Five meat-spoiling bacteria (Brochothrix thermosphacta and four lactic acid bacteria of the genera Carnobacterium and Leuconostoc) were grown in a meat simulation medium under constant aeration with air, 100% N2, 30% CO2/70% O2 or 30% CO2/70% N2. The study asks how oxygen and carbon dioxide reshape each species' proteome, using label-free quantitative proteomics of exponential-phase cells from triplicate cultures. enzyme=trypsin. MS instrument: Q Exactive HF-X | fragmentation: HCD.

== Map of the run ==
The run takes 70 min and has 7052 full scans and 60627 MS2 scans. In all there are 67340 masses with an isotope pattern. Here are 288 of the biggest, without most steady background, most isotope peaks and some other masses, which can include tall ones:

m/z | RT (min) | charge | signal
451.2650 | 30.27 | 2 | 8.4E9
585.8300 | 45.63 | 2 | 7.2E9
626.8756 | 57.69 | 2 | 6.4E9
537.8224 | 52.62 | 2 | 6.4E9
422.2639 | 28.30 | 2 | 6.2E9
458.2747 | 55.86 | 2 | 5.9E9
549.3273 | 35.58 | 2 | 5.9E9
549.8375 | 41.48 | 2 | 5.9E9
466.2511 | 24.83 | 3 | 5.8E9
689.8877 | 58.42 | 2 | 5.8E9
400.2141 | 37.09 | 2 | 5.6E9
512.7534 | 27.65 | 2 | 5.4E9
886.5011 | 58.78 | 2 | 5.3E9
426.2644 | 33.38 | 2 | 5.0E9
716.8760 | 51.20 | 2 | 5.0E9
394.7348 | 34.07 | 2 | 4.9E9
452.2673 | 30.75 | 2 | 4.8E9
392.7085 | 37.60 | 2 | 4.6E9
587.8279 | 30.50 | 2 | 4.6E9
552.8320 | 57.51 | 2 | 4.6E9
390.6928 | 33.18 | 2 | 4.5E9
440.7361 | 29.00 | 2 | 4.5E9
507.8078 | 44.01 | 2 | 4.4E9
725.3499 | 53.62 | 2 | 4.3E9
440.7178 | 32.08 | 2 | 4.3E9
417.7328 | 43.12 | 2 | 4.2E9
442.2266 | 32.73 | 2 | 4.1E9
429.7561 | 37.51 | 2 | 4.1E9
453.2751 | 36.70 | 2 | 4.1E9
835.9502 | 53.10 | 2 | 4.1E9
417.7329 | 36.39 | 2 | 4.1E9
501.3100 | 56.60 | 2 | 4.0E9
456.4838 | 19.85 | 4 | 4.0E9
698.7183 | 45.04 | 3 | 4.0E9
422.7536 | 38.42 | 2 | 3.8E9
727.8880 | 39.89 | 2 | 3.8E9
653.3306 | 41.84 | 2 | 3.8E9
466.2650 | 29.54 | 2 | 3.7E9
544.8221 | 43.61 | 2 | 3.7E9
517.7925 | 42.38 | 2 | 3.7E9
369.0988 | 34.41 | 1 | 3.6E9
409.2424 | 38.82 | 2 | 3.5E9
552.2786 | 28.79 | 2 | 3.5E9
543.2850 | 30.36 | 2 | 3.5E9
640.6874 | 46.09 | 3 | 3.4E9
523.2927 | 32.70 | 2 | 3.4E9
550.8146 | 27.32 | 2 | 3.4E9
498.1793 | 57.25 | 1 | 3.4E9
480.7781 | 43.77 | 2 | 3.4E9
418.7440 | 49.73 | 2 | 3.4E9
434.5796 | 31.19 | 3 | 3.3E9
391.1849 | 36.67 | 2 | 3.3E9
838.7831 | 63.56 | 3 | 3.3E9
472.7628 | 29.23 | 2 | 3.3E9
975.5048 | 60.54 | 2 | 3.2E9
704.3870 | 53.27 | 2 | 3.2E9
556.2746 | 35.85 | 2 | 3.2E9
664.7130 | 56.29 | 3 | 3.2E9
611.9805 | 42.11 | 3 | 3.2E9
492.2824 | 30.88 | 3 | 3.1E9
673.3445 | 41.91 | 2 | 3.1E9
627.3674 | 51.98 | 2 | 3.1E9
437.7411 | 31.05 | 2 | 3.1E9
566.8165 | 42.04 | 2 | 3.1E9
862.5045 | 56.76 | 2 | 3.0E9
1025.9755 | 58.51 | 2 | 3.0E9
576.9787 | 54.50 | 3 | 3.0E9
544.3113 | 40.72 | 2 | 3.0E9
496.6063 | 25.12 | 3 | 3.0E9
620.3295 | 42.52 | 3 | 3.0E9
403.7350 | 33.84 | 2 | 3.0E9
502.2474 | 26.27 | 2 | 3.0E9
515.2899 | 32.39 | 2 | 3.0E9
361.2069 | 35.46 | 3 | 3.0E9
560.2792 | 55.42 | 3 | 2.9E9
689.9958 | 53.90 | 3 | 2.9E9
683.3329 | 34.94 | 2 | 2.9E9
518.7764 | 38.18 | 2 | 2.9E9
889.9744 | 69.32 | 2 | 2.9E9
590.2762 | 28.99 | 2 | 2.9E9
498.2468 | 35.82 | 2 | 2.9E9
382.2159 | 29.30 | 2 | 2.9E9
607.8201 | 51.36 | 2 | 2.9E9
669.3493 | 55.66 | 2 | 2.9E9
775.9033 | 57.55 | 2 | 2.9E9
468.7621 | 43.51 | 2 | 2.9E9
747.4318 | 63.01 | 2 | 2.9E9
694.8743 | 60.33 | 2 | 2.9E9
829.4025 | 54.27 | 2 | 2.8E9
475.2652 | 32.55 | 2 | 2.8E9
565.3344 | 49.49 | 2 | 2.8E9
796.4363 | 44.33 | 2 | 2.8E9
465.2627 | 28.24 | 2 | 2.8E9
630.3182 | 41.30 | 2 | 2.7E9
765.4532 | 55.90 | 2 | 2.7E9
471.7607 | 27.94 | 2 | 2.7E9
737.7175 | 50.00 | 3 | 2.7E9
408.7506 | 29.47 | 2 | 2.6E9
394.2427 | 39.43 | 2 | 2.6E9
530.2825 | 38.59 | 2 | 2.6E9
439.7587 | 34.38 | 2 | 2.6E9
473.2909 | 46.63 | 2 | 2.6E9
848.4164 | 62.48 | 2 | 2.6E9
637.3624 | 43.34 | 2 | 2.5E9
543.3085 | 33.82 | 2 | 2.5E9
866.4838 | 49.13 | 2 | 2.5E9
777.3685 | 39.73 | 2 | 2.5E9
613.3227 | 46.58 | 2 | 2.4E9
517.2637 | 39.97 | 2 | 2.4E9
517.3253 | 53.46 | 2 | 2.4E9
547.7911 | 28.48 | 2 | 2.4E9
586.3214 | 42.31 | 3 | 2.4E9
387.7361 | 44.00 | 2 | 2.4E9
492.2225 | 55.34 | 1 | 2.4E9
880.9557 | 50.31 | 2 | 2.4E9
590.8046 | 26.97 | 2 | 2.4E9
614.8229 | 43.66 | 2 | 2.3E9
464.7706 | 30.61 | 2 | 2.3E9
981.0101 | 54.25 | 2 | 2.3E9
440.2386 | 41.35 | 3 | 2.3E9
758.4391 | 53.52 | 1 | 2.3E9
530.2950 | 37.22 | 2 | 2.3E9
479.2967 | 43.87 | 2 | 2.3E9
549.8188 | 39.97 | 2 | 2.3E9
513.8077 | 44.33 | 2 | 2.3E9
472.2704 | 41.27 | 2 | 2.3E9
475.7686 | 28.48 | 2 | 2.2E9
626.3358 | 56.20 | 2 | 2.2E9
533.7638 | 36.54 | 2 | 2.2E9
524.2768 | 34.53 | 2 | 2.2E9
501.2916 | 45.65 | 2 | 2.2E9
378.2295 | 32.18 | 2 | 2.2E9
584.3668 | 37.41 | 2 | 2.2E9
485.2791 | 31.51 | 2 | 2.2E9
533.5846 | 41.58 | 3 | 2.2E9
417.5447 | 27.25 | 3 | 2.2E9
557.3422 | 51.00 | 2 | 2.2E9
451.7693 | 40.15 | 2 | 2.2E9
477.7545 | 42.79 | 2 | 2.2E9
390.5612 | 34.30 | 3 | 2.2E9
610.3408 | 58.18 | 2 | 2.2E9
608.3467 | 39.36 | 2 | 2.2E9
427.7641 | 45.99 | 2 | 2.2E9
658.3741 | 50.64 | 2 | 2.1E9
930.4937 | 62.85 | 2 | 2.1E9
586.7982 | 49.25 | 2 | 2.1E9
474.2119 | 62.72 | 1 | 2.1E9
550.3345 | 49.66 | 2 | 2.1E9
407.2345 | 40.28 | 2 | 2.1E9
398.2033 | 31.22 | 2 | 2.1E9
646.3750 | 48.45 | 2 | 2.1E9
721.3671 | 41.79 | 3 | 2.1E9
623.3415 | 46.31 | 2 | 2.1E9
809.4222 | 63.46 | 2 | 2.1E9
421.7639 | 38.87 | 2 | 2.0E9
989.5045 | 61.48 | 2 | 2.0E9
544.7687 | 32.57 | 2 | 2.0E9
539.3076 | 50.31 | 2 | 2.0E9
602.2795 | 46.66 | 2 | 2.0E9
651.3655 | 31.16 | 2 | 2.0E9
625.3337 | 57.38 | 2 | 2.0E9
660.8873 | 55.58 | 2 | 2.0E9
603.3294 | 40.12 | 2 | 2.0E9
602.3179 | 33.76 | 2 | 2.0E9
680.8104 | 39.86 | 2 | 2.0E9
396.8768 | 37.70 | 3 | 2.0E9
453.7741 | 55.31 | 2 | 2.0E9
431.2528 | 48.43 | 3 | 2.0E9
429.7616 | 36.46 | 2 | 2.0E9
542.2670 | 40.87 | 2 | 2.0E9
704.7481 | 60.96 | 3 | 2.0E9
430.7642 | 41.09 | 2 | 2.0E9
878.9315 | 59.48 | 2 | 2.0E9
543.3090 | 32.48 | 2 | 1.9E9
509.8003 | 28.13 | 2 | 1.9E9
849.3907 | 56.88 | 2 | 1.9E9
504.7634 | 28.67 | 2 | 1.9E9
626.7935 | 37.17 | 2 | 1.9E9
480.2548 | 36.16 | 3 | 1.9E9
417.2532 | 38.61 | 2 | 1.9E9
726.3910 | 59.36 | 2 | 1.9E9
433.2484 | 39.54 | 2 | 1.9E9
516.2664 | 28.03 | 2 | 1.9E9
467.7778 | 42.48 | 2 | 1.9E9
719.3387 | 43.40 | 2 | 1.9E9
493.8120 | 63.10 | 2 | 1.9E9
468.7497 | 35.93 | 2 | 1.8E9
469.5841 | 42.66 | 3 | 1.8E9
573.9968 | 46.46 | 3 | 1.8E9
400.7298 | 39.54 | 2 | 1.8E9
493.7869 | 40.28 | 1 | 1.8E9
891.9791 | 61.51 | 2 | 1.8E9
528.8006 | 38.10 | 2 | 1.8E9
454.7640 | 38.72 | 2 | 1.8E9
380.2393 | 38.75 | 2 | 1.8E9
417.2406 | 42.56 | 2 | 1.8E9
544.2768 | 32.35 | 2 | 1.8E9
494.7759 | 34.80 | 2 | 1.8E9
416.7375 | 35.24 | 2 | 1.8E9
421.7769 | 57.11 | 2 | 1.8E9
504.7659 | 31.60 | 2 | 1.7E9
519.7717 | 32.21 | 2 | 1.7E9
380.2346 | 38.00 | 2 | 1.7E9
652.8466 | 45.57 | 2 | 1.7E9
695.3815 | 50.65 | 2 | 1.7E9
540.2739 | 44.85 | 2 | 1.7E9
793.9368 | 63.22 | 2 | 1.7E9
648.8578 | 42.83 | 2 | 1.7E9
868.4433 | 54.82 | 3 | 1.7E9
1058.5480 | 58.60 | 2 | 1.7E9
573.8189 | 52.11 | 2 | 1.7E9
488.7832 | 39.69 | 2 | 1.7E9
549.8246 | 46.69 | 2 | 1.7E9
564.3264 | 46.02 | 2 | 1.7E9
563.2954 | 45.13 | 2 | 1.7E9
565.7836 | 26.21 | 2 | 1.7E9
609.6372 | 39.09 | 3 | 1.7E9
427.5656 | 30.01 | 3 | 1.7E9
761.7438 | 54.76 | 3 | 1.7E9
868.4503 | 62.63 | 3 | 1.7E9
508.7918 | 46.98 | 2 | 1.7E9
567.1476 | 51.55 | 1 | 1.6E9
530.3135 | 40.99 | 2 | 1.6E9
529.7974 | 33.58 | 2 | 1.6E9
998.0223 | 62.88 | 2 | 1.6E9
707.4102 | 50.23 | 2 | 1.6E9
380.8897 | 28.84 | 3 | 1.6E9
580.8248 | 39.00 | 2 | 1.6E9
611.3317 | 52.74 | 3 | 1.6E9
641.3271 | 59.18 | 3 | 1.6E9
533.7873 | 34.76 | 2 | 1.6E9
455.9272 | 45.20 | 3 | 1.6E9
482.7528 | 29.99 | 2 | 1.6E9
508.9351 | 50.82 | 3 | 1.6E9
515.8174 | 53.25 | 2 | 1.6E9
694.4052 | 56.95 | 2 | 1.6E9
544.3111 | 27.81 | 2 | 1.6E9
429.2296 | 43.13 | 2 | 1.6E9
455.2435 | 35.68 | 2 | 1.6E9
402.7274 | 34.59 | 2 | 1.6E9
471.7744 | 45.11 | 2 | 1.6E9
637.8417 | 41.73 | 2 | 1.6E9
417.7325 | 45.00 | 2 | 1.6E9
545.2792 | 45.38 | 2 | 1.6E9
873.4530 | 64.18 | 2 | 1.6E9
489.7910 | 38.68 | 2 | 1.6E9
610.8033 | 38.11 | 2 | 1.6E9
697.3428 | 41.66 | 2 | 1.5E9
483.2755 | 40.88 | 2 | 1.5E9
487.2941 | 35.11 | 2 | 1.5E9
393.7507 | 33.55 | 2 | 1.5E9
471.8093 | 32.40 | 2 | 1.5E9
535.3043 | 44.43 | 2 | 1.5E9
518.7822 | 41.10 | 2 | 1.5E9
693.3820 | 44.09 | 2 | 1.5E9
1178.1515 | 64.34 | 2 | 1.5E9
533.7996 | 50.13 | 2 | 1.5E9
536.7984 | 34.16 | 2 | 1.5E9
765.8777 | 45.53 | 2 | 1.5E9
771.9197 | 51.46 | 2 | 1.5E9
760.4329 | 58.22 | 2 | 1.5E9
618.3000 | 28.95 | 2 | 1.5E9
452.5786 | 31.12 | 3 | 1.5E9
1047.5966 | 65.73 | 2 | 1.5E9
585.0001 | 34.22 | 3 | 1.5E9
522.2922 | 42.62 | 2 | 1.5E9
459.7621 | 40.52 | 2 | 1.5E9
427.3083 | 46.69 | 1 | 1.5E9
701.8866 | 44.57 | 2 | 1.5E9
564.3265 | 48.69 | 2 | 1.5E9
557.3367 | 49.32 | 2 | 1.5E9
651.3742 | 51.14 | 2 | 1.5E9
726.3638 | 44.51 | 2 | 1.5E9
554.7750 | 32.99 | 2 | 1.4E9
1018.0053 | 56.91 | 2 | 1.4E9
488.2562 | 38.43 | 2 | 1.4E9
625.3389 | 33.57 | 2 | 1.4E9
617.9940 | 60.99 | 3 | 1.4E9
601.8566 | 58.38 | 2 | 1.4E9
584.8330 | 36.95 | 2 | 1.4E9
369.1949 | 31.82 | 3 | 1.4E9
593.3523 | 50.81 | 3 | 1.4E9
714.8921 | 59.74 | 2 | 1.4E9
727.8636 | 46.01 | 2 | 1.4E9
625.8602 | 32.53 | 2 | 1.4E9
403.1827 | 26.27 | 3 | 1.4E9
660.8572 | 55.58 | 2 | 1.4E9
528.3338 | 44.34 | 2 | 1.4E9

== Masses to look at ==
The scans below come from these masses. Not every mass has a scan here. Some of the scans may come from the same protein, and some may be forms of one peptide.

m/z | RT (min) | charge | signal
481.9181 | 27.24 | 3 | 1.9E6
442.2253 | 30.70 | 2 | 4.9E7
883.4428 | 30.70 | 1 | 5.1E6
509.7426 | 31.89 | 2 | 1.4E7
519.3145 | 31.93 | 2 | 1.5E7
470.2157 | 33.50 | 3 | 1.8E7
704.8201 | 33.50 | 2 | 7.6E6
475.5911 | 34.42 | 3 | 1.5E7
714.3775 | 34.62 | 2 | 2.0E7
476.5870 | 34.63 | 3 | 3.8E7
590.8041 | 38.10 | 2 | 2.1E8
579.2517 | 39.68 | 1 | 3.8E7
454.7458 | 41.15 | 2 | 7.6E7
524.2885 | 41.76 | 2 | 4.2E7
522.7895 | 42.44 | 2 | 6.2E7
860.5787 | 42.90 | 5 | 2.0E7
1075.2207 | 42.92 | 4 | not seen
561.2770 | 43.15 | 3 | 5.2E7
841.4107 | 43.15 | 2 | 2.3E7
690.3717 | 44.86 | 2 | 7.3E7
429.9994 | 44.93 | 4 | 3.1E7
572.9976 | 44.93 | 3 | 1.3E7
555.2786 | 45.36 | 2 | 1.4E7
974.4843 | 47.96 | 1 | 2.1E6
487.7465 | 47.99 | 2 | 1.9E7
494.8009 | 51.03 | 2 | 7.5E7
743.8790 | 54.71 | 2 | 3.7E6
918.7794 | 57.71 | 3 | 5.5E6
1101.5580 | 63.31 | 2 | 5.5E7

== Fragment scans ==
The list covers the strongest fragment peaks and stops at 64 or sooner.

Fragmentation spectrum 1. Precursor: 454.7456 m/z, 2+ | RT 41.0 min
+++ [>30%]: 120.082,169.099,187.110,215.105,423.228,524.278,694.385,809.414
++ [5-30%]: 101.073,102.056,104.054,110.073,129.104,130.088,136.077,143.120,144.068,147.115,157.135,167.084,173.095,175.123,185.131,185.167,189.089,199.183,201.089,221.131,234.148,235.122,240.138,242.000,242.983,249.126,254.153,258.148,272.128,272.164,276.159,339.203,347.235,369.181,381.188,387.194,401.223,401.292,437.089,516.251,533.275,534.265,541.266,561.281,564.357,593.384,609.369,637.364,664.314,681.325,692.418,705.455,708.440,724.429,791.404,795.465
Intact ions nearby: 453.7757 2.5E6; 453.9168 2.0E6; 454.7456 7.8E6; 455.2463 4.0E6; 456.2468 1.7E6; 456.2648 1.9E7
Best candidate: VDGLTFEK
How sure: near certain, 99%
Close rivals: -
Protein: DUF4097 family beta strand repeat protein (KII88_04085, A0AB35FYN7)
Fragment ions:
102.056: imm E
120.082: imm F
129.104: y_1-H2O
130.088: y_1-NH3
147.115: y_1
187.110: a_2
215.105: b_2
221.131: int(TF-CO)
249.126: int(TF)
254.153: int(GLT-H2O)
258.148: y_2-H2O
272.128: b_3
272.164: int(GLT)
276.159: y_2
387.194: int(DGLT)
423.228: y_3
524.278: y_4
637.364: y_5
694.385: y_6
791.404: y_7-H2O
809.414: y_7

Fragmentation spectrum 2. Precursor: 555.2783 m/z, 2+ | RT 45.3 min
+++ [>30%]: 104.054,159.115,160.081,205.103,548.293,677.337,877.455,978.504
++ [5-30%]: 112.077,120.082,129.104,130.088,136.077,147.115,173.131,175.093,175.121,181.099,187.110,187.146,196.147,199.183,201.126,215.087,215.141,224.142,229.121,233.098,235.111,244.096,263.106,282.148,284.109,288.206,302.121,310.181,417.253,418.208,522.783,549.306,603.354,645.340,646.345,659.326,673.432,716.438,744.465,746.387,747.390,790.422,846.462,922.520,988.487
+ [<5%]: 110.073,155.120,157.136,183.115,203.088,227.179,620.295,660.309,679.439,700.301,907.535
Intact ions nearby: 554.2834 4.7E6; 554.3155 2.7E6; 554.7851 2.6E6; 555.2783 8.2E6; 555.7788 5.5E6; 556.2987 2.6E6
Best candidate: MTSIEMEIR
How sure: near certain, 99%
Close rivals: -
Protein: DUF4097 family beta strand repeat protein (KII88_04085, A0AB35FYN7)
Fragment ions:
104.054: imm M
173.131: int(SI-CO)
175.121: y_1
183.115: int(SI-H2O)
201.126: int(SI)
205.103: a_2
215.087: b_2-H2O
233.098: b_2
288.206: y_2
302.121: b_3-H2O
417.253: y_3
548.293: y_4
659.326: y_5-H2O
660.309: y_5-NH3
677.337: y_5
790.422: y_6
877.455: y_7
978.504: y_8

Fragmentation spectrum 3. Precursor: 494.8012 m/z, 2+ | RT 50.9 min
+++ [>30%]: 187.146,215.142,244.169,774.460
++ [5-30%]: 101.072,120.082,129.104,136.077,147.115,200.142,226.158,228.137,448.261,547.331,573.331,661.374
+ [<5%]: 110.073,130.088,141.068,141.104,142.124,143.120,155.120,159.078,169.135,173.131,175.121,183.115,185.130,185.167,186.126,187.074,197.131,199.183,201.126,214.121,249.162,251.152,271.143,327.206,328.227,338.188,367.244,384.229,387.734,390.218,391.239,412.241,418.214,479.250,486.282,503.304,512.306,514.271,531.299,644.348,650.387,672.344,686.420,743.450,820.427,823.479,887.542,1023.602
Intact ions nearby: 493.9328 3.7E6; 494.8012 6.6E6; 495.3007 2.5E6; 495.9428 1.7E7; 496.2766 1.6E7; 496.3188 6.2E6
Best candidate: TLINVGFPK
How sure: near certain, 99%
Close rivals: -
Protein: DUF4097 family beta strand repeat protein (KII88_04085, A0AB35FYN7)
Fragment ions:
120.082: imm F
129.104: y_1-H2O
130.088: y_1-NH3
147.115: y_1
186.126: int(NV-CO)
187.146: a_2
197.131: b_2-H2O
200.142: int(IN-CO)
214.121: int(NV)
215.142: b_2
226.158: y_2-H2O
228.137: int(IN)
244.169: y_2
271.143: int(NVG)
327.206: int(INV)
328.227: b_3
384.229: int(INVG)
387.734: y_7²⁺
391.239: y_3
418.214: int(NVGF)
448.261: y_4
547.331: y_5
644.348: y_6-NH3
661.374: y_6
774.460: y_7
887.542: y_8

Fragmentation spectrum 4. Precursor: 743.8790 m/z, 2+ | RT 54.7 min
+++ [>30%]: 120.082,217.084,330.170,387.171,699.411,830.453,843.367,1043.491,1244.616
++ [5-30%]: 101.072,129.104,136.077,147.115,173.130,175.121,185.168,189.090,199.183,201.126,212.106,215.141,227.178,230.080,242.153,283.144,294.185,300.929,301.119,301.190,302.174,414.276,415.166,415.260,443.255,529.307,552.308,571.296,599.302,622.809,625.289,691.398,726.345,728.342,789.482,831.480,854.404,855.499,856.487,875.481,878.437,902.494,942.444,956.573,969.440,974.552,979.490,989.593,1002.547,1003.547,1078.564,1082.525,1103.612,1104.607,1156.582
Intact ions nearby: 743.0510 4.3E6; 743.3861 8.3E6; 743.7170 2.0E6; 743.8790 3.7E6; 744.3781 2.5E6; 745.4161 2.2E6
Best candidate: TDLITVDEYFNR as its M+1 isotope
How sure: near certain, 99%
Close rivals: -
Protein: DUF4097 family beta strand repeat protein (KII88_04085, A0AB35FYN7)
Fragment ions:
120.082: imm F
136.077: imm Y
173.130: int(TV-CO)
175.121: y_1
189.090: a_2
199.183: int(LI-CO)
201.126: int(TV)
215.141: int(IT)
217.084: b_2
227.178: int(LI)
302.174: a_3
330.170: b_3
415.260: a_4
443.255: b_4
599.302: y_4
728.342: y_5
843.367: y_6
942.444: y_7
1043.491: y_8
1156.582: y_9

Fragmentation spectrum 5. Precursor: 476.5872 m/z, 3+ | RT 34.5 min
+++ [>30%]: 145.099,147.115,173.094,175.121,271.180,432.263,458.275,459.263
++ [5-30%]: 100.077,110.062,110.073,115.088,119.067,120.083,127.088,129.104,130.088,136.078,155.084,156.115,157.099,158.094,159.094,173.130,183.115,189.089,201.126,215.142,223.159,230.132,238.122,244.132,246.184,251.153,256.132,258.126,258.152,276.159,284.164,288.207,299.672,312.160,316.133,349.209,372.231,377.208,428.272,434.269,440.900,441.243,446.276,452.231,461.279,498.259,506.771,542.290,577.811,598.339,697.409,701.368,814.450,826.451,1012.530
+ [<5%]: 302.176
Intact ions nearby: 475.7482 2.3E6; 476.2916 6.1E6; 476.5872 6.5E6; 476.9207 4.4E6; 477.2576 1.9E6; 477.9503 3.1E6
Best candidate: ATTAAWEVHSGAVK
How sure: near certain, 99%
Close rivals: -
Protein: DUF4097 family beta strand repeat protein (KII88_04085, A0AB35FYN7)
Fragment ions:
110.073: imm H
129.104: y_1-H2O
130.088: y_1-NH3
145.099: a_2
147.115: y_1
155.084: b_2-H2O
159.094: imm W
173.094: b_2
244.132: int(TAA)
246.184: y_2
256.132: b_3-H2O
299.672: y_6²⁺
349.209: y_7²⁺
461.279: y_5
498.259: y_9-NH3²⁺
506.771: y_9²⁺
542.290: y_10²⁺
577.811: y_11²⁺
598.339: y_6
697.409: y_7
826.451: y_8
1012.530: y_9

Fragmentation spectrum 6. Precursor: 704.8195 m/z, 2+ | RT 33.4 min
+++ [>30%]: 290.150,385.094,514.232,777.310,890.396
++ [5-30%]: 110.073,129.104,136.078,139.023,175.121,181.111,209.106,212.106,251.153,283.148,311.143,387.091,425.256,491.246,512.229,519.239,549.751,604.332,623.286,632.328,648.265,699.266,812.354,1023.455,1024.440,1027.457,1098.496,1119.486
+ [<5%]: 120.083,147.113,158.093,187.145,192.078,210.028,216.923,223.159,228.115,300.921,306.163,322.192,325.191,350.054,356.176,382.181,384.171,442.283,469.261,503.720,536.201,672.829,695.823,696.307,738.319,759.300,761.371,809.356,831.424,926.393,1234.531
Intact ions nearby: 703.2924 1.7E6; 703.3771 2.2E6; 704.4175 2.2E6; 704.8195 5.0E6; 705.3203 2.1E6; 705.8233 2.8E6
Best candidate: YFAHIEENDDR
How sure: near certain, 99%
Close rivals: -
Protein: DUF4097 family beta strand repeat protein (KII88_04085, A0AB35FYN7)
Fragment ions:
110.073: imm H
120.083: imm F
136.078: imm Y
158.093: y_1-NH3
175.121: y_1
181.111: int(AH-CO)
209.106: int(AH)
223.159: int(HI-CO)
251.153: int(HI)
283.148: a_2
290.150: y_2
311.143: b_2
322.192: int(AHI)
356.176: int(FAH)
382.181: b_3
469.261: int(FAHI)
491.246: a_4
514.232: y_8²⁺
519.239: b_4
549.751: y_9²⁺
604.332: a_5
623.286: y_10²⁺
632.328: b_5
648.265: y_5
696.307: parent-NH3²⁺
759.300: y_6-H2O
761.371: b_6
777.310: y_6
890.396: y_7
1027.457: y_8
1098.496: y_9
1119.486: b_9

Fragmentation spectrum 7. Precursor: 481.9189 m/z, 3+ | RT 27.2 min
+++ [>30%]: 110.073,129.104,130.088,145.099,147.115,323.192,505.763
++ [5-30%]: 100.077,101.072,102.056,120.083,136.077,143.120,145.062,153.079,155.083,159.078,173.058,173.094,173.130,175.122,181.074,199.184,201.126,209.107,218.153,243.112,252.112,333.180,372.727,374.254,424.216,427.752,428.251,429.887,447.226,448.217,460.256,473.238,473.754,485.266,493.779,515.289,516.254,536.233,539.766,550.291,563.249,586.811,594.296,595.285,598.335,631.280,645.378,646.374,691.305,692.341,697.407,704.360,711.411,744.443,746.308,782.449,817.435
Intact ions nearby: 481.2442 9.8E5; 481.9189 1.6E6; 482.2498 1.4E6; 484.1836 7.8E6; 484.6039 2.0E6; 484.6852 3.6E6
Best candidate: ATTAAW[Oxidation]EVHSGAVK
How sure: long shot, 35%
Close rivals: -
Protein: DUF4097 family beta strand repeat protein (KII88_04085, A0AB35FYN7), if the peptide is right
Fragment ions:
102.056: imm E
110.073: imm H
129.104: y_1-H2O
130.088: y_1-NH3
145.099: a_2
147.115: y_1
155.083: b_2-H2O
173.094: b_2
505.763: y_9-H2O²⁺
550.291: y_10²⁺
598.335: y_6
697.407: y_7

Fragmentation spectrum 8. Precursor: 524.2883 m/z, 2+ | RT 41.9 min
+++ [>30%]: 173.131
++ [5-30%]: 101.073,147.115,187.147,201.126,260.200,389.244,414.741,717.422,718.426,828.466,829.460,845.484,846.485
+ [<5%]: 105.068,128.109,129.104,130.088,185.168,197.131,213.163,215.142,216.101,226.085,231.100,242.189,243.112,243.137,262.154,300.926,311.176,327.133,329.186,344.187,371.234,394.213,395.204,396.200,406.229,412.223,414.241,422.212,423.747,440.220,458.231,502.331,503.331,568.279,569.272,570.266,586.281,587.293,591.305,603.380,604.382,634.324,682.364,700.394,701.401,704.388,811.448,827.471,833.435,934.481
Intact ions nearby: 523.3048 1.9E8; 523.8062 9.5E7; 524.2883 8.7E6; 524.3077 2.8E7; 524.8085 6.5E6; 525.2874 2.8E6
Best candidate: ITELTDDLK
How sure: very likely, 90%
Close rivals: -
Protein: DUF4097 family beta strand repeat protein (KII88_04085, A0AB35FYN7)
Fragment ions:
129.104: y_1-H2O
130.088: y_1-NH3
147.115: y_1
187.147: a_2
197.131: b_2-H2O
215.142: b_2
242.189: y_2-H2O
260.200: y_2
344.187: b_3
591.305: y_5
704.388: y_6
833.435: y_7
934.481: y_8
Looks chimeric with: SIQNTLEIK, 2+, precursor 523.30. Ions: b_2 201.126, b_3 329.186, y_3 389.244, y_4 502.331, y_5 603.380, y_6 717.422, y_7 845.484

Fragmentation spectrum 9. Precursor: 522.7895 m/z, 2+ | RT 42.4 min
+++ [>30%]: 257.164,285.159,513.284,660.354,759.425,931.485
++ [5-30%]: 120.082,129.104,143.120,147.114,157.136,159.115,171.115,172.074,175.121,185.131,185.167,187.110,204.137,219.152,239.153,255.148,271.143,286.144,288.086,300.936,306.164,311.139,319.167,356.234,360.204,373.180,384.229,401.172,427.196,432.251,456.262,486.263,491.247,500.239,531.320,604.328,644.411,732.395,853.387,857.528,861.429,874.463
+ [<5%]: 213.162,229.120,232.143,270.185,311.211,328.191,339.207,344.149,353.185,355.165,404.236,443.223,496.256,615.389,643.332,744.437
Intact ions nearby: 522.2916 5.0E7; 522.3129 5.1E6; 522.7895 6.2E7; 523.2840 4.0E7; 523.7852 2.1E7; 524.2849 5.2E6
Best candidate: LGDDIVIDGK
How sure: near certain, 99%
Close rivals: -
Protein: DUF4097 family beta strand repeat protein (KII88_04085, A0AB35FYN7)
Fragment ions:
129.104: y_1-H2O
143.120: a_2
147.114: y_1
171.115: b_2
187.110: y_2-NH3
204.137: y_2
286.144: b_3
288.086: int(GDD)
319.167: y_3
328.191: int(DIV)
344.149: int(DDI)
401.172: b_4
432.251: y_4
443.223: int(DDIV)
531.320: y_5
644.411: y_6
874.463: y_8
931.485: y_9
Looks chimeric with: GGGIVFGPSPR, 2+, precursor 522.29. Ions: b_3 172.074, y_1 175.121, b_4 285.159, b_5 384.229, y_4 456.262, y_5 513.284, y_6 660.354, y_7 759.425

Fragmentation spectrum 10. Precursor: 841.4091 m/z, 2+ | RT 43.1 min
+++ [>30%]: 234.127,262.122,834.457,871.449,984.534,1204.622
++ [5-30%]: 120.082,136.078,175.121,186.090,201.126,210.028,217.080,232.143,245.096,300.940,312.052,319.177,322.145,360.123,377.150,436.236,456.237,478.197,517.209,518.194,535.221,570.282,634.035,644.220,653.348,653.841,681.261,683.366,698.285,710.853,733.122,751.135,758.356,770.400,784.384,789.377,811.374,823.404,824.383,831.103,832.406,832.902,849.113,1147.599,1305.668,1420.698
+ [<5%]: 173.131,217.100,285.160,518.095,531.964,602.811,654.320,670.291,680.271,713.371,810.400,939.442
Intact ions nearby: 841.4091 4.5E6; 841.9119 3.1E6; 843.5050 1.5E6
Best candidate: NFDTGYITSINHSGR
How sure: near certain, 99%
Close rivals: -
Protein: DUF4097 family beta strand repeat protein (KII88_04085, A0AB35FYN7)
Fragment ions:
120.082: imm F
136.078: imm Y
173.131: int(SI-CO)
175.121: y_1
201.126: int(SI)
232.143: y_2
234.127: a_2
245.096: b_2-NH3
262.122: b_2
319.177: y_3
322.145: int(TGY)
360.123: b_3-NH3
377.150: b_3
456.237: y_4
478.197: b_4
517.209: b_5-H2O
518.194: b_5-NH3
535.221: b_5
570.282: y_5
602.811: y_11²⁺
670.291: a_6
680.271: b_6-H2O
681.261: b_6-NH3
683.366: y_6
698.285: b_6
710.853: y_13²⁺
770.400: y_7
784.384: y_14²⁺
811.374: b_7
832.406: parent-H2O²⁺
832.902: parent-NH3²⁺
871.449: y_8
984.534: y_9
1147.599: y_10
1204.622: y_11
1305.668: y_12
1420.698: y_13

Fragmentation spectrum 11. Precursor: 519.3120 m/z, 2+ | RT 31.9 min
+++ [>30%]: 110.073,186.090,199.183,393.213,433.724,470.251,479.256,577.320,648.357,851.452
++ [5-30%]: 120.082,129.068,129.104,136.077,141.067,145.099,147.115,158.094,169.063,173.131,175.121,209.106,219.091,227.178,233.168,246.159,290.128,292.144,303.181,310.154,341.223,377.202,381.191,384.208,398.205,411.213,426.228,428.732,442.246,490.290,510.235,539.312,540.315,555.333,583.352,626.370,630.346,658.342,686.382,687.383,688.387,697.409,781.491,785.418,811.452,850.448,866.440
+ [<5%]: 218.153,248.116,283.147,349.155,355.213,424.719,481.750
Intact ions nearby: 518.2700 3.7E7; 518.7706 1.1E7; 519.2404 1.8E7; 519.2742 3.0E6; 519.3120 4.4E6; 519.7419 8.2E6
Best candidate: LLNAAISHAK
How sure: very likely, 90%
Close rivals: -
Protein: DUF4097 family beta strand repeat protein (KII88_04085, A0AB35FYN7)
Fragment ions:
110.073: imm H
129.104: y_1-H2O
147.115: y_1
199.183: a_2
218.153: y_2
227.178: b_2
341.223: b_3
355.213: y_3
442.246: y_4
555.333: y_5
626.370: y_6
697.409: y_7
811.452: y_8

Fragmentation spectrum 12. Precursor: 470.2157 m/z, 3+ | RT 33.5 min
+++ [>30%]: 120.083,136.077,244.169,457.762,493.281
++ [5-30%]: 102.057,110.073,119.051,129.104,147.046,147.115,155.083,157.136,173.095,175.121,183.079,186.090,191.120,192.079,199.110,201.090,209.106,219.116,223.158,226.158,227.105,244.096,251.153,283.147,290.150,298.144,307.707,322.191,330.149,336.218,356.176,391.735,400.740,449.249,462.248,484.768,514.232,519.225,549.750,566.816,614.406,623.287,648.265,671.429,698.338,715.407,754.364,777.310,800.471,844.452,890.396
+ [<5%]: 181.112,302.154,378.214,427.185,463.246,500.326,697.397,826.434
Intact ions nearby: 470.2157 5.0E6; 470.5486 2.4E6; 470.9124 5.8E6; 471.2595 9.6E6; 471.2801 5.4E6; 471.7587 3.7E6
The same neutral mass as scan 6, at another charge and at about the same time. The peaks in common include scan 6's y_1, y_2, y_5, y_6, y_7, y_8²⁺, y_9²⁺ and y_10²⁺.
Best candidate: YFAHIEENDDR
How sure: near certain, 99%
Close rivals: -
Protein: DUF4097 family beta strand repeat protein (KII88_04085, A0AB35FYN7)
Fragment ions:
102.057: imm E
110.073: imm H
120.083: imm F
136.077: imm Y
175.121: y_1
283.147: a_2
290.150: y_2
322.191: int(AHI)
356.176: int(FAH)
514.232: y_8²⁺
519.225: y_4
549.750: y_9²⁺
623.287: y_10²⁺
648.265: y_5
777.310: y_6
890.396: y_7

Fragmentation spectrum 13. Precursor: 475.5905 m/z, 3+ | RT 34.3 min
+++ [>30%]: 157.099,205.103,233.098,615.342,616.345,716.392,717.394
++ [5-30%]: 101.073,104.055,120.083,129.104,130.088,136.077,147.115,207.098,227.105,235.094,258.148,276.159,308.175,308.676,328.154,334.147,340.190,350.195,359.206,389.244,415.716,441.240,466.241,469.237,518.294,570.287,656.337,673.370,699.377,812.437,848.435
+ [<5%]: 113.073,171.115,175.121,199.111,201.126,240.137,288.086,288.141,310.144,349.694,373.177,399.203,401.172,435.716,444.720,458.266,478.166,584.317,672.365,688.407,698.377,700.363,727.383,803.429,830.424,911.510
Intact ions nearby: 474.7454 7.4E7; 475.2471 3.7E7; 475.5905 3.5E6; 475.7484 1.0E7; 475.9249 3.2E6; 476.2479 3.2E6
Compared with scan 9, the neutral mass is about 380.19 Da heavier. The peaks in common include scan 9's b_2, b_4 and y_1. Shifted by that mass: scan 9's y_2 to 584.317 (y_5 here), y_4 to 812.437 (y_7 here), y_5 to 911.510 (y_8 here).
Best candidate: LGDDIVIDGKHDK
How sure: very likely, 90%
Close rivals: -
Protein: DUF4097 family beta strand repeat protein (KII88_04085, A0AB35FYN7)
Fragment ions:
129.104: y_1-H2O
130.088: y_1-NH3
147.115: y_1
171.115: b_2
258.148: a_3
373.177: a_4
399.203: y_3
401.172: b_4
584.317: y_5
656.337: y_12²⁺
812.437: y_7
911.510: y_8
Looks chimeric with: TMTPELEK, 2+, precursor 474.75. Ions: b_2 233.098, y_2 276.159, b_3 334.147, y_3 389.244, y_5 615.342, y_6 716.392

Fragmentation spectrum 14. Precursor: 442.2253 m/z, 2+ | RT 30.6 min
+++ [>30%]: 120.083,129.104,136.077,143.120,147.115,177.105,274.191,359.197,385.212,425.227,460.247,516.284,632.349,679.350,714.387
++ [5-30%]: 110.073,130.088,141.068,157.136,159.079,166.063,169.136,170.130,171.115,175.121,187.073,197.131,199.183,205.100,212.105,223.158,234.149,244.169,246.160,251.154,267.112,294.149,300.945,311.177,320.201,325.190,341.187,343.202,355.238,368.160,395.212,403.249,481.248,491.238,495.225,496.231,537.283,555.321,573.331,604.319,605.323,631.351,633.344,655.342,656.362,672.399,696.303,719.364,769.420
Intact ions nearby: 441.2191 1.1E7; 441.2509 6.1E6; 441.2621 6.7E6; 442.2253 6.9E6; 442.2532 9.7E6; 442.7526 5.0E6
Best candidate: GFYGTNPK
How sure: near certain, 99%
Close rivals: -
Protein: DUF4097 family beta strand repeat protein (KII88_04085, A0AB35FYN7)
Fragment ions:
120.083: imm F
129.104: y_1-H2O
130.088: y_1-NH3
136.077: imm Y
147.115: y_1
177.105: a_2
205.100: b_2
244.169: y_2
341.187: y_3-NH3
516.284: y_5
679.350: y_6

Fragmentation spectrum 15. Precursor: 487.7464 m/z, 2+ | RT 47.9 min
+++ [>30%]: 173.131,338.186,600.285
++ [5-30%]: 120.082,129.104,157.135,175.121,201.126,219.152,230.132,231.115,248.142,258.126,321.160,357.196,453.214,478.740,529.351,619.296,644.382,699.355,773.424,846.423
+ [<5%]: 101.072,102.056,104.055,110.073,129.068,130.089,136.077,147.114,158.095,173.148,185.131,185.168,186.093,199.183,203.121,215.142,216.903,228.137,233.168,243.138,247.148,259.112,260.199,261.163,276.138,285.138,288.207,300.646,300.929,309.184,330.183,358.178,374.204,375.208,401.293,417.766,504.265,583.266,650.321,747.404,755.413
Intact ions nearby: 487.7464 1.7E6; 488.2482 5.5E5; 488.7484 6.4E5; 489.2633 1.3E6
Best candidate: QFVFDYR
How sure: near certain, 99%
Close rivals: -
Protein: DUF4097 family beta strand repeat protein (KII88_04085, A0AB35FYN7)
Fragment ions:
101.072: a_1
120.082: imm F
136.077: imm Y
158.095: y_1-NH3
175.121: y_1
219.152: int(FV-CO)
247.148: int(FV)
248.142: a_2
258.126: b_2-H2O
259.112: b_2-NH3
276.138: b_2
300.646: y_4²⁺
321.160: y_2-NH3
338.186: y_2
357.196: b_3-H2O
358.178: b_3-NH3
375.208: b_3
453.214: y_3
478.740: parent-H2O²⁺
504.265: b_4-H2O
600.285: y_4
619.296: b_5-H2O
699.355: y_5
846.423: y_6

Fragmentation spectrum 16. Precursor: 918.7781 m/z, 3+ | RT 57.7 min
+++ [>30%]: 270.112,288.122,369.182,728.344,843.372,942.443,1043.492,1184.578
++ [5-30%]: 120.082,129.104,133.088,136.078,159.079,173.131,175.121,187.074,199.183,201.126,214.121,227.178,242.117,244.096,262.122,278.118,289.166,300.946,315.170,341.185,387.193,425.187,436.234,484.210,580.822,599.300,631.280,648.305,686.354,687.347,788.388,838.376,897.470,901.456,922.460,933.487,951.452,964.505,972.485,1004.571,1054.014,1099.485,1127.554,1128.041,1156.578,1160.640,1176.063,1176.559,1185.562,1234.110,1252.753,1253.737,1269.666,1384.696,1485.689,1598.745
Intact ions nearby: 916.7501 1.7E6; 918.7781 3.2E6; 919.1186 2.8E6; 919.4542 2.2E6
Best candidate: DATVNFYTNDKTDLITVDEYFNR
How sure: near certain, 99%
Close rivals: -
Protein: DUF4097 family beta strand repeat protein (KII88_04085, A0AB35FYN7)
Fragment ions:
120.082: imm F
136.078: imm Y
159.079: a_2
173.131: int(TV-CO)
175.121: y_1
187.074: b_2
199.183: int(LI-CO)
201.126: int(TV)
214.121: int(VN)
227.178: int(LI)
262.122: int(NF)
270.112: b_3-H2O
288.122: b_3
289.166: y_2
315.170: int(TVN)
369.182: b_4-H2O
387.193: b_4
425.187: int(NFY)
436.234: y_3
484.210: b_5-NH3
599.300: y_4
631.280: b_6-NH3
648.305: b_6
728.344: y_5
843.372: y_6
942.443: y_7
972.485: y_16²⁺
1043.492: y_8
1054.014: y_17²⁺
1127.554: y_18²⁺
1156.578: y_9
1176.063: y_19-NH3²⁺
1176.559: y_19-NH3²⁺ M+1
1184.578: y_19²⁺
1234.110: y_20²⁺
1269.666: y_10
1384.696: y_11
1598.745: b_14

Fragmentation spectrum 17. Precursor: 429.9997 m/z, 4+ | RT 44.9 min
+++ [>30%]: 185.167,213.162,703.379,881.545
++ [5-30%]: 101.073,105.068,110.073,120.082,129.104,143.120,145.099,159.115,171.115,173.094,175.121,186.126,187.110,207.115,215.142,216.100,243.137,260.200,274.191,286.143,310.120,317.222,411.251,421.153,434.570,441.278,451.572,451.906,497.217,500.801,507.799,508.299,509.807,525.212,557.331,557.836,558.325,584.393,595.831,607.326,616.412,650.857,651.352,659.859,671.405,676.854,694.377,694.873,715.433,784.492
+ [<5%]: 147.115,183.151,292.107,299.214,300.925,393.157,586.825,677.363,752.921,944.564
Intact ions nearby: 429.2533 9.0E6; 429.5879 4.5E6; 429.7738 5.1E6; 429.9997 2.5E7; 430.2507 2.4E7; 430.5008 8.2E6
Best candidate: VLVSQGDHPLLFHVR
How sure: near certain, 99%
Close rivals: -
Protein: DUF4097 family beta strand repeat protein (KII88_04085, A0AB35FYN7)
Fragment ions:
101.073: imm Q
110.073: imm H
120.082: imm F
159.115: int(VS-CO)
175.121: y_1
185.167: a_2
187.110: int(VS)
213.162: b_2
216.100: int(SQ)
274.191: y_2
310.120: int(GDH)
411.251: y_3
441.278: y_7²⁺
509.807: y_8²⁺
558.325: y_4
586.825: y_10-H2O²⁺
595.831: y_10²⁺
650.857: y_11-H2O²⁺
651.352: y_11-NH3²⁺
659.859: y_11²⁺
671.405: y_5
694.377: y_12-H2O²⁺
694.873: y_12-NH3²⁺
703.379: y_12²⁺
752.921: y_13²⁺
784.492: y_6
881.545: y_7

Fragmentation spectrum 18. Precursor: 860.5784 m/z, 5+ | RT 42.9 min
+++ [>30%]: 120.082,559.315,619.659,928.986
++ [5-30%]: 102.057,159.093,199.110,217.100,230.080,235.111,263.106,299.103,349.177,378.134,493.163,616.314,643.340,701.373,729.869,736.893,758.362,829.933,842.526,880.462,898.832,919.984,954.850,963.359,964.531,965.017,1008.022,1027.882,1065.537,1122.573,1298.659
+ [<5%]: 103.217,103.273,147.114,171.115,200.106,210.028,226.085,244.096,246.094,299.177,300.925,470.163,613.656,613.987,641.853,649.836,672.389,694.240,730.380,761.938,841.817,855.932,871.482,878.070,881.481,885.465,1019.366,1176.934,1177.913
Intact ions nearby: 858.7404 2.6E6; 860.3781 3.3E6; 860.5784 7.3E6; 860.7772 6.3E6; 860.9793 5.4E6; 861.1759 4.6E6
Best candidate: FDDDSNMNQSHFDENEENDSAPTWAAAHHNAQIPISDK as its M+1 isotope
How sure: very likely, 95%
Close rivals: -
Protein: DUF4097 family beta strand repeat protein (KII88_04085, A0AB35FYN7)
Fragment ions:
102.057: imm E
120.082: imm F
147.114: y_1
159.093: imm W
171.115: int(PT-CO)
199.110: int(PT)
200.106: int(AQ)
226.085: int(EN-H2O)
230.080: int(ND)
235.111: a_2
244.096: int(EN)
246.094: int(NM)
263.106: b_2
349.177: y_3
378.134: b_3
493.163: b_4
559.315: y_5
619.659: y_17³⁺
643.340: y_18³⁺
694.240: b_6
701.373: y_13²⁺
736.893: y_14²⁺
829.933: y_15²⁺
841.817: b_14²⁺
880.462: y_16²⁺
898.832: b_15²⁺
919.984: y_17-H2O²⁺
928.986: y_17²⁺
954.850: b_16-NH3²⁺
963.359: b_16²⁺
1008.022: y_19²⁺
1019.366: b_17-NH3²⁺
1027.882: b_17²⁺
1065.537: y_20²⁺
1176.934: b_20-H2O²⁺

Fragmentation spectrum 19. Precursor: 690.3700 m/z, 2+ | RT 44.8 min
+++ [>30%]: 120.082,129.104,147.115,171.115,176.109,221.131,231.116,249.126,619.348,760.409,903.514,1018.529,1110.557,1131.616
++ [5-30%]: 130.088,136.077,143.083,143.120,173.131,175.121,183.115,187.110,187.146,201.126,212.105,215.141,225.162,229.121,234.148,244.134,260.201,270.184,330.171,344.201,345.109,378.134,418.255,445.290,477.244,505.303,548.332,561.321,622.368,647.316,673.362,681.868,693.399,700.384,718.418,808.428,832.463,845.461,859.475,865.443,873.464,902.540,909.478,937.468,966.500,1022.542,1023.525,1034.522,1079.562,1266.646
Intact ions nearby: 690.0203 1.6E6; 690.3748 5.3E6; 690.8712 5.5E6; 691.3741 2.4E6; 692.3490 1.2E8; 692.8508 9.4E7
Best candidate: FTIDANVNSGTIK
How sure: near certain, 99%
Close rivals: -
Protein: DUF4097 family beta strand repeat protein (KII88_04085, A0AB35FYN7)
Fragment ions:
120.082: imm F
129.104: y_1-H2O
130.088: y_1-NH3
147.115: y_1
221.131: a_2
231.116: b_2-H2O
249.126: b_2
260.201: y_2
330.171: int(TID)
344.201: b_3-H2O
477.244: b_4
505.303: y_5
619.348: y_6
718.418: y_7
832.463: y_8
1018.529: y_10
1131.616: y_11

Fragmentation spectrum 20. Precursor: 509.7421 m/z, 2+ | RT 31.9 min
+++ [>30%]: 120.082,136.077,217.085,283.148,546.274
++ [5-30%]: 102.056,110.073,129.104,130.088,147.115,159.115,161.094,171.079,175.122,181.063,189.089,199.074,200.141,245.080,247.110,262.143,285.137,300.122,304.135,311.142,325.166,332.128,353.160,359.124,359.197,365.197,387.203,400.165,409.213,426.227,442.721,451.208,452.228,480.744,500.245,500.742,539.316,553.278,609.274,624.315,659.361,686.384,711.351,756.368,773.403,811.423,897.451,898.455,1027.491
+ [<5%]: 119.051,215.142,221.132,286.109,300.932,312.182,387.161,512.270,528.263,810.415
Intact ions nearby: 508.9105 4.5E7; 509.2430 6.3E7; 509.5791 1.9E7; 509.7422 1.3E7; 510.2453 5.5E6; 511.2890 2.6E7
Best candidate: DENIHFDK as its M+1 isotope
How sure: near certain, 99%
Close rivals: -
Protein: DUF4097 family beta strand repeat protein (KII88_04085, A0AB35FYN7)
Fragment ions:
102.056: imm E
110.073: imm H
120.082: imm F
129.104: y_1-H2O
130.088: y_1-NH3
147.115: y_1
217.085: a_2
245.080: b_2
262.143: y_2
359.124: b_3
365.197: int(NIH)
387.203: y_6²⁺
400.165: int(HFD)
409.213: y_3
442.721: y_7-H2O²⁺
512.270: int(NIHF)
528.263: y_4-H2O
546.274: y_4
609.274: b_5
659.361: y_5
773.403: y_6

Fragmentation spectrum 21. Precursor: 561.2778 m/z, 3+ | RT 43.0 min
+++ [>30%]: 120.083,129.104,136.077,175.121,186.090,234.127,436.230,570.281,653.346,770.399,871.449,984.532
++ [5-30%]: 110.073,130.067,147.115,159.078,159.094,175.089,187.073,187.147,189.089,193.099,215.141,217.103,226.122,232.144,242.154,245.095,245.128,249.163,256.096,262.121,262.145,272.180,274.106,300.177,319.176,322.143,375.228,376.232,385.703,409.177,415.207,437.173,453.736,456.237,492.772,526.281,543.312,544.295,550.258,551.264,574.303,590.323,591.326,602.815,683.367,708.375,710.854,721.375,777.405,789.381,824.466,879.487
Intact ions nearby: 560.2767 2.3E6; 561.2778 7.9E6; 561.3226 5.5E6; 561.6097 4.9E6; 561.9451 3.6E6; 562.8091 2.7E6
Same neutral mass as scan 10, in a different charge state and at about the same time. The peaks in common include scan 10's y_4, y_5, y_6, y_7, y_8, y_9, y_11²⁺ and y_13²⁺.
Best candidate: NFDTGYITSINHSGR
How sure: near certain, 99%
Close rivals: -
Protein: DUF4097 family beta strand repeat protein (KII88_04085, A0AB35FYN7)
Fragment ions:
110.073: imm H
120.083: imm F
136.077: imm Y
159.078: int(TG)
175.121: y_1
187.147: int(IT-CO)
189.089: int(TS)
215.141: int(IT)
232.144: y_2
234.127: a_2
245.095: b_2-NH3
256.096: int(DTG-H2O)
262.121: b_2
274.106: int(DTG)
319.176: y_3
322.143: int(TGY)
385.703: y_7²⁺
436.230: y_8²⁺
437.173: int(DTGY)
456.237: y_4
492.772: y_9²⁺
570.281: y_5
574.303: y_10²⁺
602.815: y_11²⁺
653.346: y_12²⁺
683.367: y_6
710.854: y_13²⁺
770.399: y_7
871.449: y_8
984.532: y_9

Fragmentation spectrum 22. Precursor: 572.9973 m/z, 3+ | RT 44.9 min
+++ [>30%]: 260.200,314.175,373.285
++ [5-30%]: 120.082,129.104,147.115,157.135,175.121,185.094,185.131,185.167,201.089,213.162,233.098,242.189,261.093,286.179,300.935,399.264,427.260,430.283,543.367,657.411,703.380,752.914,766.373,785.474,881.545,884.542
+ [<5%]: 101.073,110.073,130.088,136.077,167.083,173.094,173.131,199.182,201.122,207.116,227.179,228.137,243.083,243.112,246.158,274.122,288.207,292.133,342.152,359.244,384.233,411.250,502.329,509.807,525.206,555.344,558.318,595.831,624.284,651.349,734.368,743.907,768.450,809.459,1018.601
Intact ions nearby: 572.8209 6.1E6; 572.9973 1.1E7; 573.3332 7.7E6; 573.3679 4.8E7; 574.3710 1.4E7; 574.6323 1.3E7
The same neutral mass as scan 17, in a different charge state and at about the same time. Recurring here: that scan's y_1, y_3, y_4, y_7, y_8²⁺, y_10²⁺, y_12²⁺ and y_13²⁺.
Best candidate: VLVSQGDHPLLFHVR
How sure: near certain, 99%
Close rivals: -
Protein: DUF4097 family beta strand repeat protein (KII88_04085, A0AB35FYN7)
Fragment ions:
101.073: imm Q
110.073: imm H
120.082: imm F
175.121: y_1
185.167: a_2
213.162: b_2
384.233: y_6-NH3²⁺
399.264: b_4
411.250: y_3
509.807: y_8²⁺
558.318: y_4
595.831: y_10²⁺
651.349: y_11-NH3²⁺
703.380: y_12²⁺
743.907: y_13-H2O²⁺
752.914: y_13²⁺
809.459: y_14²⁺
881.545: y_7
1018.601: y_8
Looks chimeric with: EMVQNIAALR, 2+, precursor 572.82. Ions: b_2 261.093, y_2 288.207, y_3 359.244, y_4 430.283, y_5 543.367, y_6 657.411, y_7 785.474, y_8 884.542

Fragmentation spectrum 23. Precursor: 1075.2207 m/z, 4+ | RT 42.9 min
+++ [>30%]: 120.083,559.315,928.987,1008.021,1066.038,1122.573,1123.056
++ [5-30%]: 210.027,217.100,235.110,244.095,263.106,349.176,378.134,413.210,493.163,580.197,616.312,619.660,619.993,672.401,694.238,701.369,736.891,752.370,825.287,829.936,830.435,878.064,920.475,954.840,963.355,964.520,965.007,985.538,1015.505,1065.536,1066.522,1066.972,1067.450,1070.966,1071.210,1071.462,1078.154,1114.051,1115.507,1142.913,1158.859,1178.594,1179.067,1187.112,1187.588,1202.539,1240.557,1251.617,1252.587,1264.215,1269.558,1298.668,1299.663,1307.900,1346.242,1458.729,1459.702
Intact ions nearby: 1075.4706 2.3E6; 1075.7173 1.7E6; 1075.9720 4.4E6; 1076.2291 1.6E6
Best candidate: FDDDSNMNQSHFDENEENDSAPTWAAAHHNAQIPISDK
How sure: near certain, 99%
Close rivals: -
Protein: DUF4097 family beta strand repeat protein (KII88_04085, A0AB35FYN7)
Fragment ions:
120.083: imm F
235.110: a_2
244.095: int(EN)
263.106: b_2
349.176: y_3
378.134: b_3
413.210: int(PISD)
493.163: b_4
559.315: y_5
580.197: b_5
619.660: y_17³⁺
619.993: y_17³⁺ M+1
672.401: y_6
694.238: b_6
701.369: y_13²⁺
736.891: y_14²⁺
825.287: b_7
829.936: y_15²⁺
830.435: y_15²⁺ M+1
920.475: y_17-NH3²⁺
928.987: y_17²⁺
954.840: b_16-NH3²⁺
963.355: b_16²⁺
985.538: y_9
1008.021: y_19²⁺
1065.536: y_20²⁺
1066.038: y_20²⁺ M+1
1070.966: parent-NH3⁴⁺
1071.210: parent-NH3⁴⁺ M+1
1071.462: parent-NH3⁴⁺ M+2
1114.051: y_21-NH3²⁺
1346.242: b_36³⁺

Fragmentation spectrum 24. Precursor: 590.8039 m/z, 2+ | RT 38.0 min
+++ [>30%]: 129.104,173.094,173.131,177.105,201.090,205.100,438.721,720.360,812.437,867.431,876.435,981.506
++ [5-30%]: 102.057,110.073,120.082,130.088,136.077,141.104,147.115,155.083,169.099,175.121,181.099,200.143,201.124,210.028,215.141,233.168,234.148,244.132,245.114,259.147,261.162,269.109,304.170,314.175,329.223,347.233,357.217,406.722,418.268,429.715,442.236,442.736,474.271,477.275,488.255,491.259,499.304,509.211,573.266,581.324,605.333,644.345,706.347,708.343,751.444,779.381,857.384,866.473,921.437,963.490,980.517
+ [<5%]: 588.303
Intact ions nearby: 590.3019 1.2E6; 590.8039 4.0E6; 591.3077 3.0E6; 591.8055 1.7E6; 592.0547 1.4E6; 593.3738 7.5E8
Best candidate: AEIFDQSGSVK
How sure: near certain, 98%
Close rivals: -
Protein: DUF4097 family beta strand repeat protein (KII88_04085, A0AB35FYN7)
Fragment ions:
102.057: imm E
120.082: imm F
129.104: y_1-H2O
130.088: y_1-NH3
147.115: y_1
173.094: a_2
201.090: b_2
244.132: int(GSV)
314.175: b_3
477.275: y_5
588.303: y_6-NH3
605.333: y_6
720.360: y_7
867.431: y_8
963.490: y_9-NH3
980.517: y_9

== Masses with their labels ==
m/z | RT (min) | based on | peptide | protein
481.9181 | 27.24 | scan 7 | ATTAAW[Oxidation]EVHSGAVK (only a guess) | DUF4097 family beta strand repeat protein (A0AB35FYN7), if the peptide is right
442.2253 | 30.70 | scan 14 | GFYGTNPK | DUF4097 family beta strand repeat protein (A0AB35FYN7)
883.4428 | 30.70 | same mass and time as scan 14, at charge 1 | GFYGTNPK | DUF4097 family beta strand repeat protein (A0AB35FYN7)
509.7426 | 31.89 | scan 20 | DENIHFDK as its M+1 isotope | DUF4097 family beta strand repeat protein (A0AB35FYN7)
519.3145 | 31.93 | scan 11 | LLNAAISHAK | DUF4097 family beta strand repeat protein (A0AB35FYN7)
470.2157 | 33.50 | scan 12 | YFAHIEENDDR | DUF4097 family beta strand repeat protein (A0AB35FYN7)
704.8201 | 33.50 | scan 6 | YFAHIEENDDR | DUF4097 family beta strand repeat protein (A0AB35FYN7)
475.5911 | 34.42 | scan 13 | LGDDIVIDGKHDK | DUF4097 family beta strand repeat protein (A0AB35FYN7)
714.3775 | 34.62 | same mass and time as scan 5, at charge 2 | ATTAAWEVHSGAVK | DUF4097 family beta strand repeat protein (A0AB35FYN7)
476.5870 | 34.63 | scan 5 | ATTAAWEVHSGAVK | DUF4097 family beta strand repeat protein (A0AB35FYN7)
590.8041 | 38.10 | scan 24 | AEIFDQSGSVK | DUF4097 family beta strand repeat protein (A0AB35FYN7)
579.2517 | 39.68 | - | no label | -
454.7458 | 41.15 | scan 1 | VDGLTFEK | DUF4097 family beta strand repeat protein (A0AB35FYN7)
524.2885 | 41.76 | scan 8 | ITELTDDLK | DUF4097 family beta strand repeat protein (A0AB35FYN7)
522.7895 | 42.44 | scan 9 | LGDDIVIDGK | DUF4097 family beta strand repeat protein (A0AB35FYN7)
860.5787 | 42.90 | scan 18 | FDDDSNMNQSHFDENEENDSAPTWAAAHHNAQIPISDK as its M+1 isotope | DUF4097 family beta strand repeat protein (A0AB35FYN7)
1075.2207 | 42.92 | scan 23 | FDDDSNMNQSHFDENEENDSAPTWAAAHHNAQIPISDK | DUF4097 family beta strand repeat protein (A0AB35FYN7)
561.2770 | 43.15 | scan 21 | NFDTGYITSINHSGR | DUF4097 family beta strand repeat protein (A0AB35FYN7)
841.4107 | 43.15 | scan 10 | NFDTGYITSINHSGR | DUF4097 family beta strand repeat protein (A0AB35FYN7)
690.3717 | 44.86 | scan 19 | FTIDANVNSGTIK | DUF4097 family beta strand repeat protein (A0AB35FYN7)
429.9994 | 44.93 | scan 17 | VLVSQGDHPLLFHVR | DUF4097 family beta strand repeat protein (A0AB35FYN7)
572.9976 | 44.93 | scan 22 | VLVSQGDHPLLFHVR | DUF4097 family beta strand repeat protein (A0AB35FYN7)
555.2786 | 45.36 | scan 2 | MTSIEMEIR | DUF4097 family beta strand repeat protein (A0AB35FYN7)
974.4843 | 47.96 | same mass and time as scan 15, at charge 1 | QFVFDYR | DUF4097 family beta strand repeat protein (A0AB35FYN7)
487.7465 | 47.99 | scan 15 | QFVFDYR | DUF4097 family beta strand repeat protein (A0AB35FYN7)
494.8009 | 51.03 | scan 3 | TLINVGFPK | DUF4097 family beta strand repeat protein (A0AB35FYN7)
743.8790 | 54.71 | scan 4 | TDLITVDEYFNR as its M+1 isotope | DUF4097 family beta strand repeat protein (A0AB35FYN7)
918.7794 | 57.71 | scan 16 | DATVNFYTNDKTDLITVDEYFNR | DUF4097 family beta strand repeat protein (A0AB35FYN7)
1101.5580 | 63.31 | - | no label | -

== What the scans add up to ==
- Scans 1, 2, 3, 4, 5, 6, 8, 9, 10, 11, 12, 13, 14, 15, 16, 17, 18, 19, 20, 21, 22, 23 and 24: 19 peptides of DUF4097 family beta strand repeat protein (KII88_04085, A0AB35FYN7). These scans cover residues 1-9, 113-125, 148-215, 220-269, 296-338, 368-376, 410-417 and 425-445 of its 447 residues. Scan 7 may belong here too.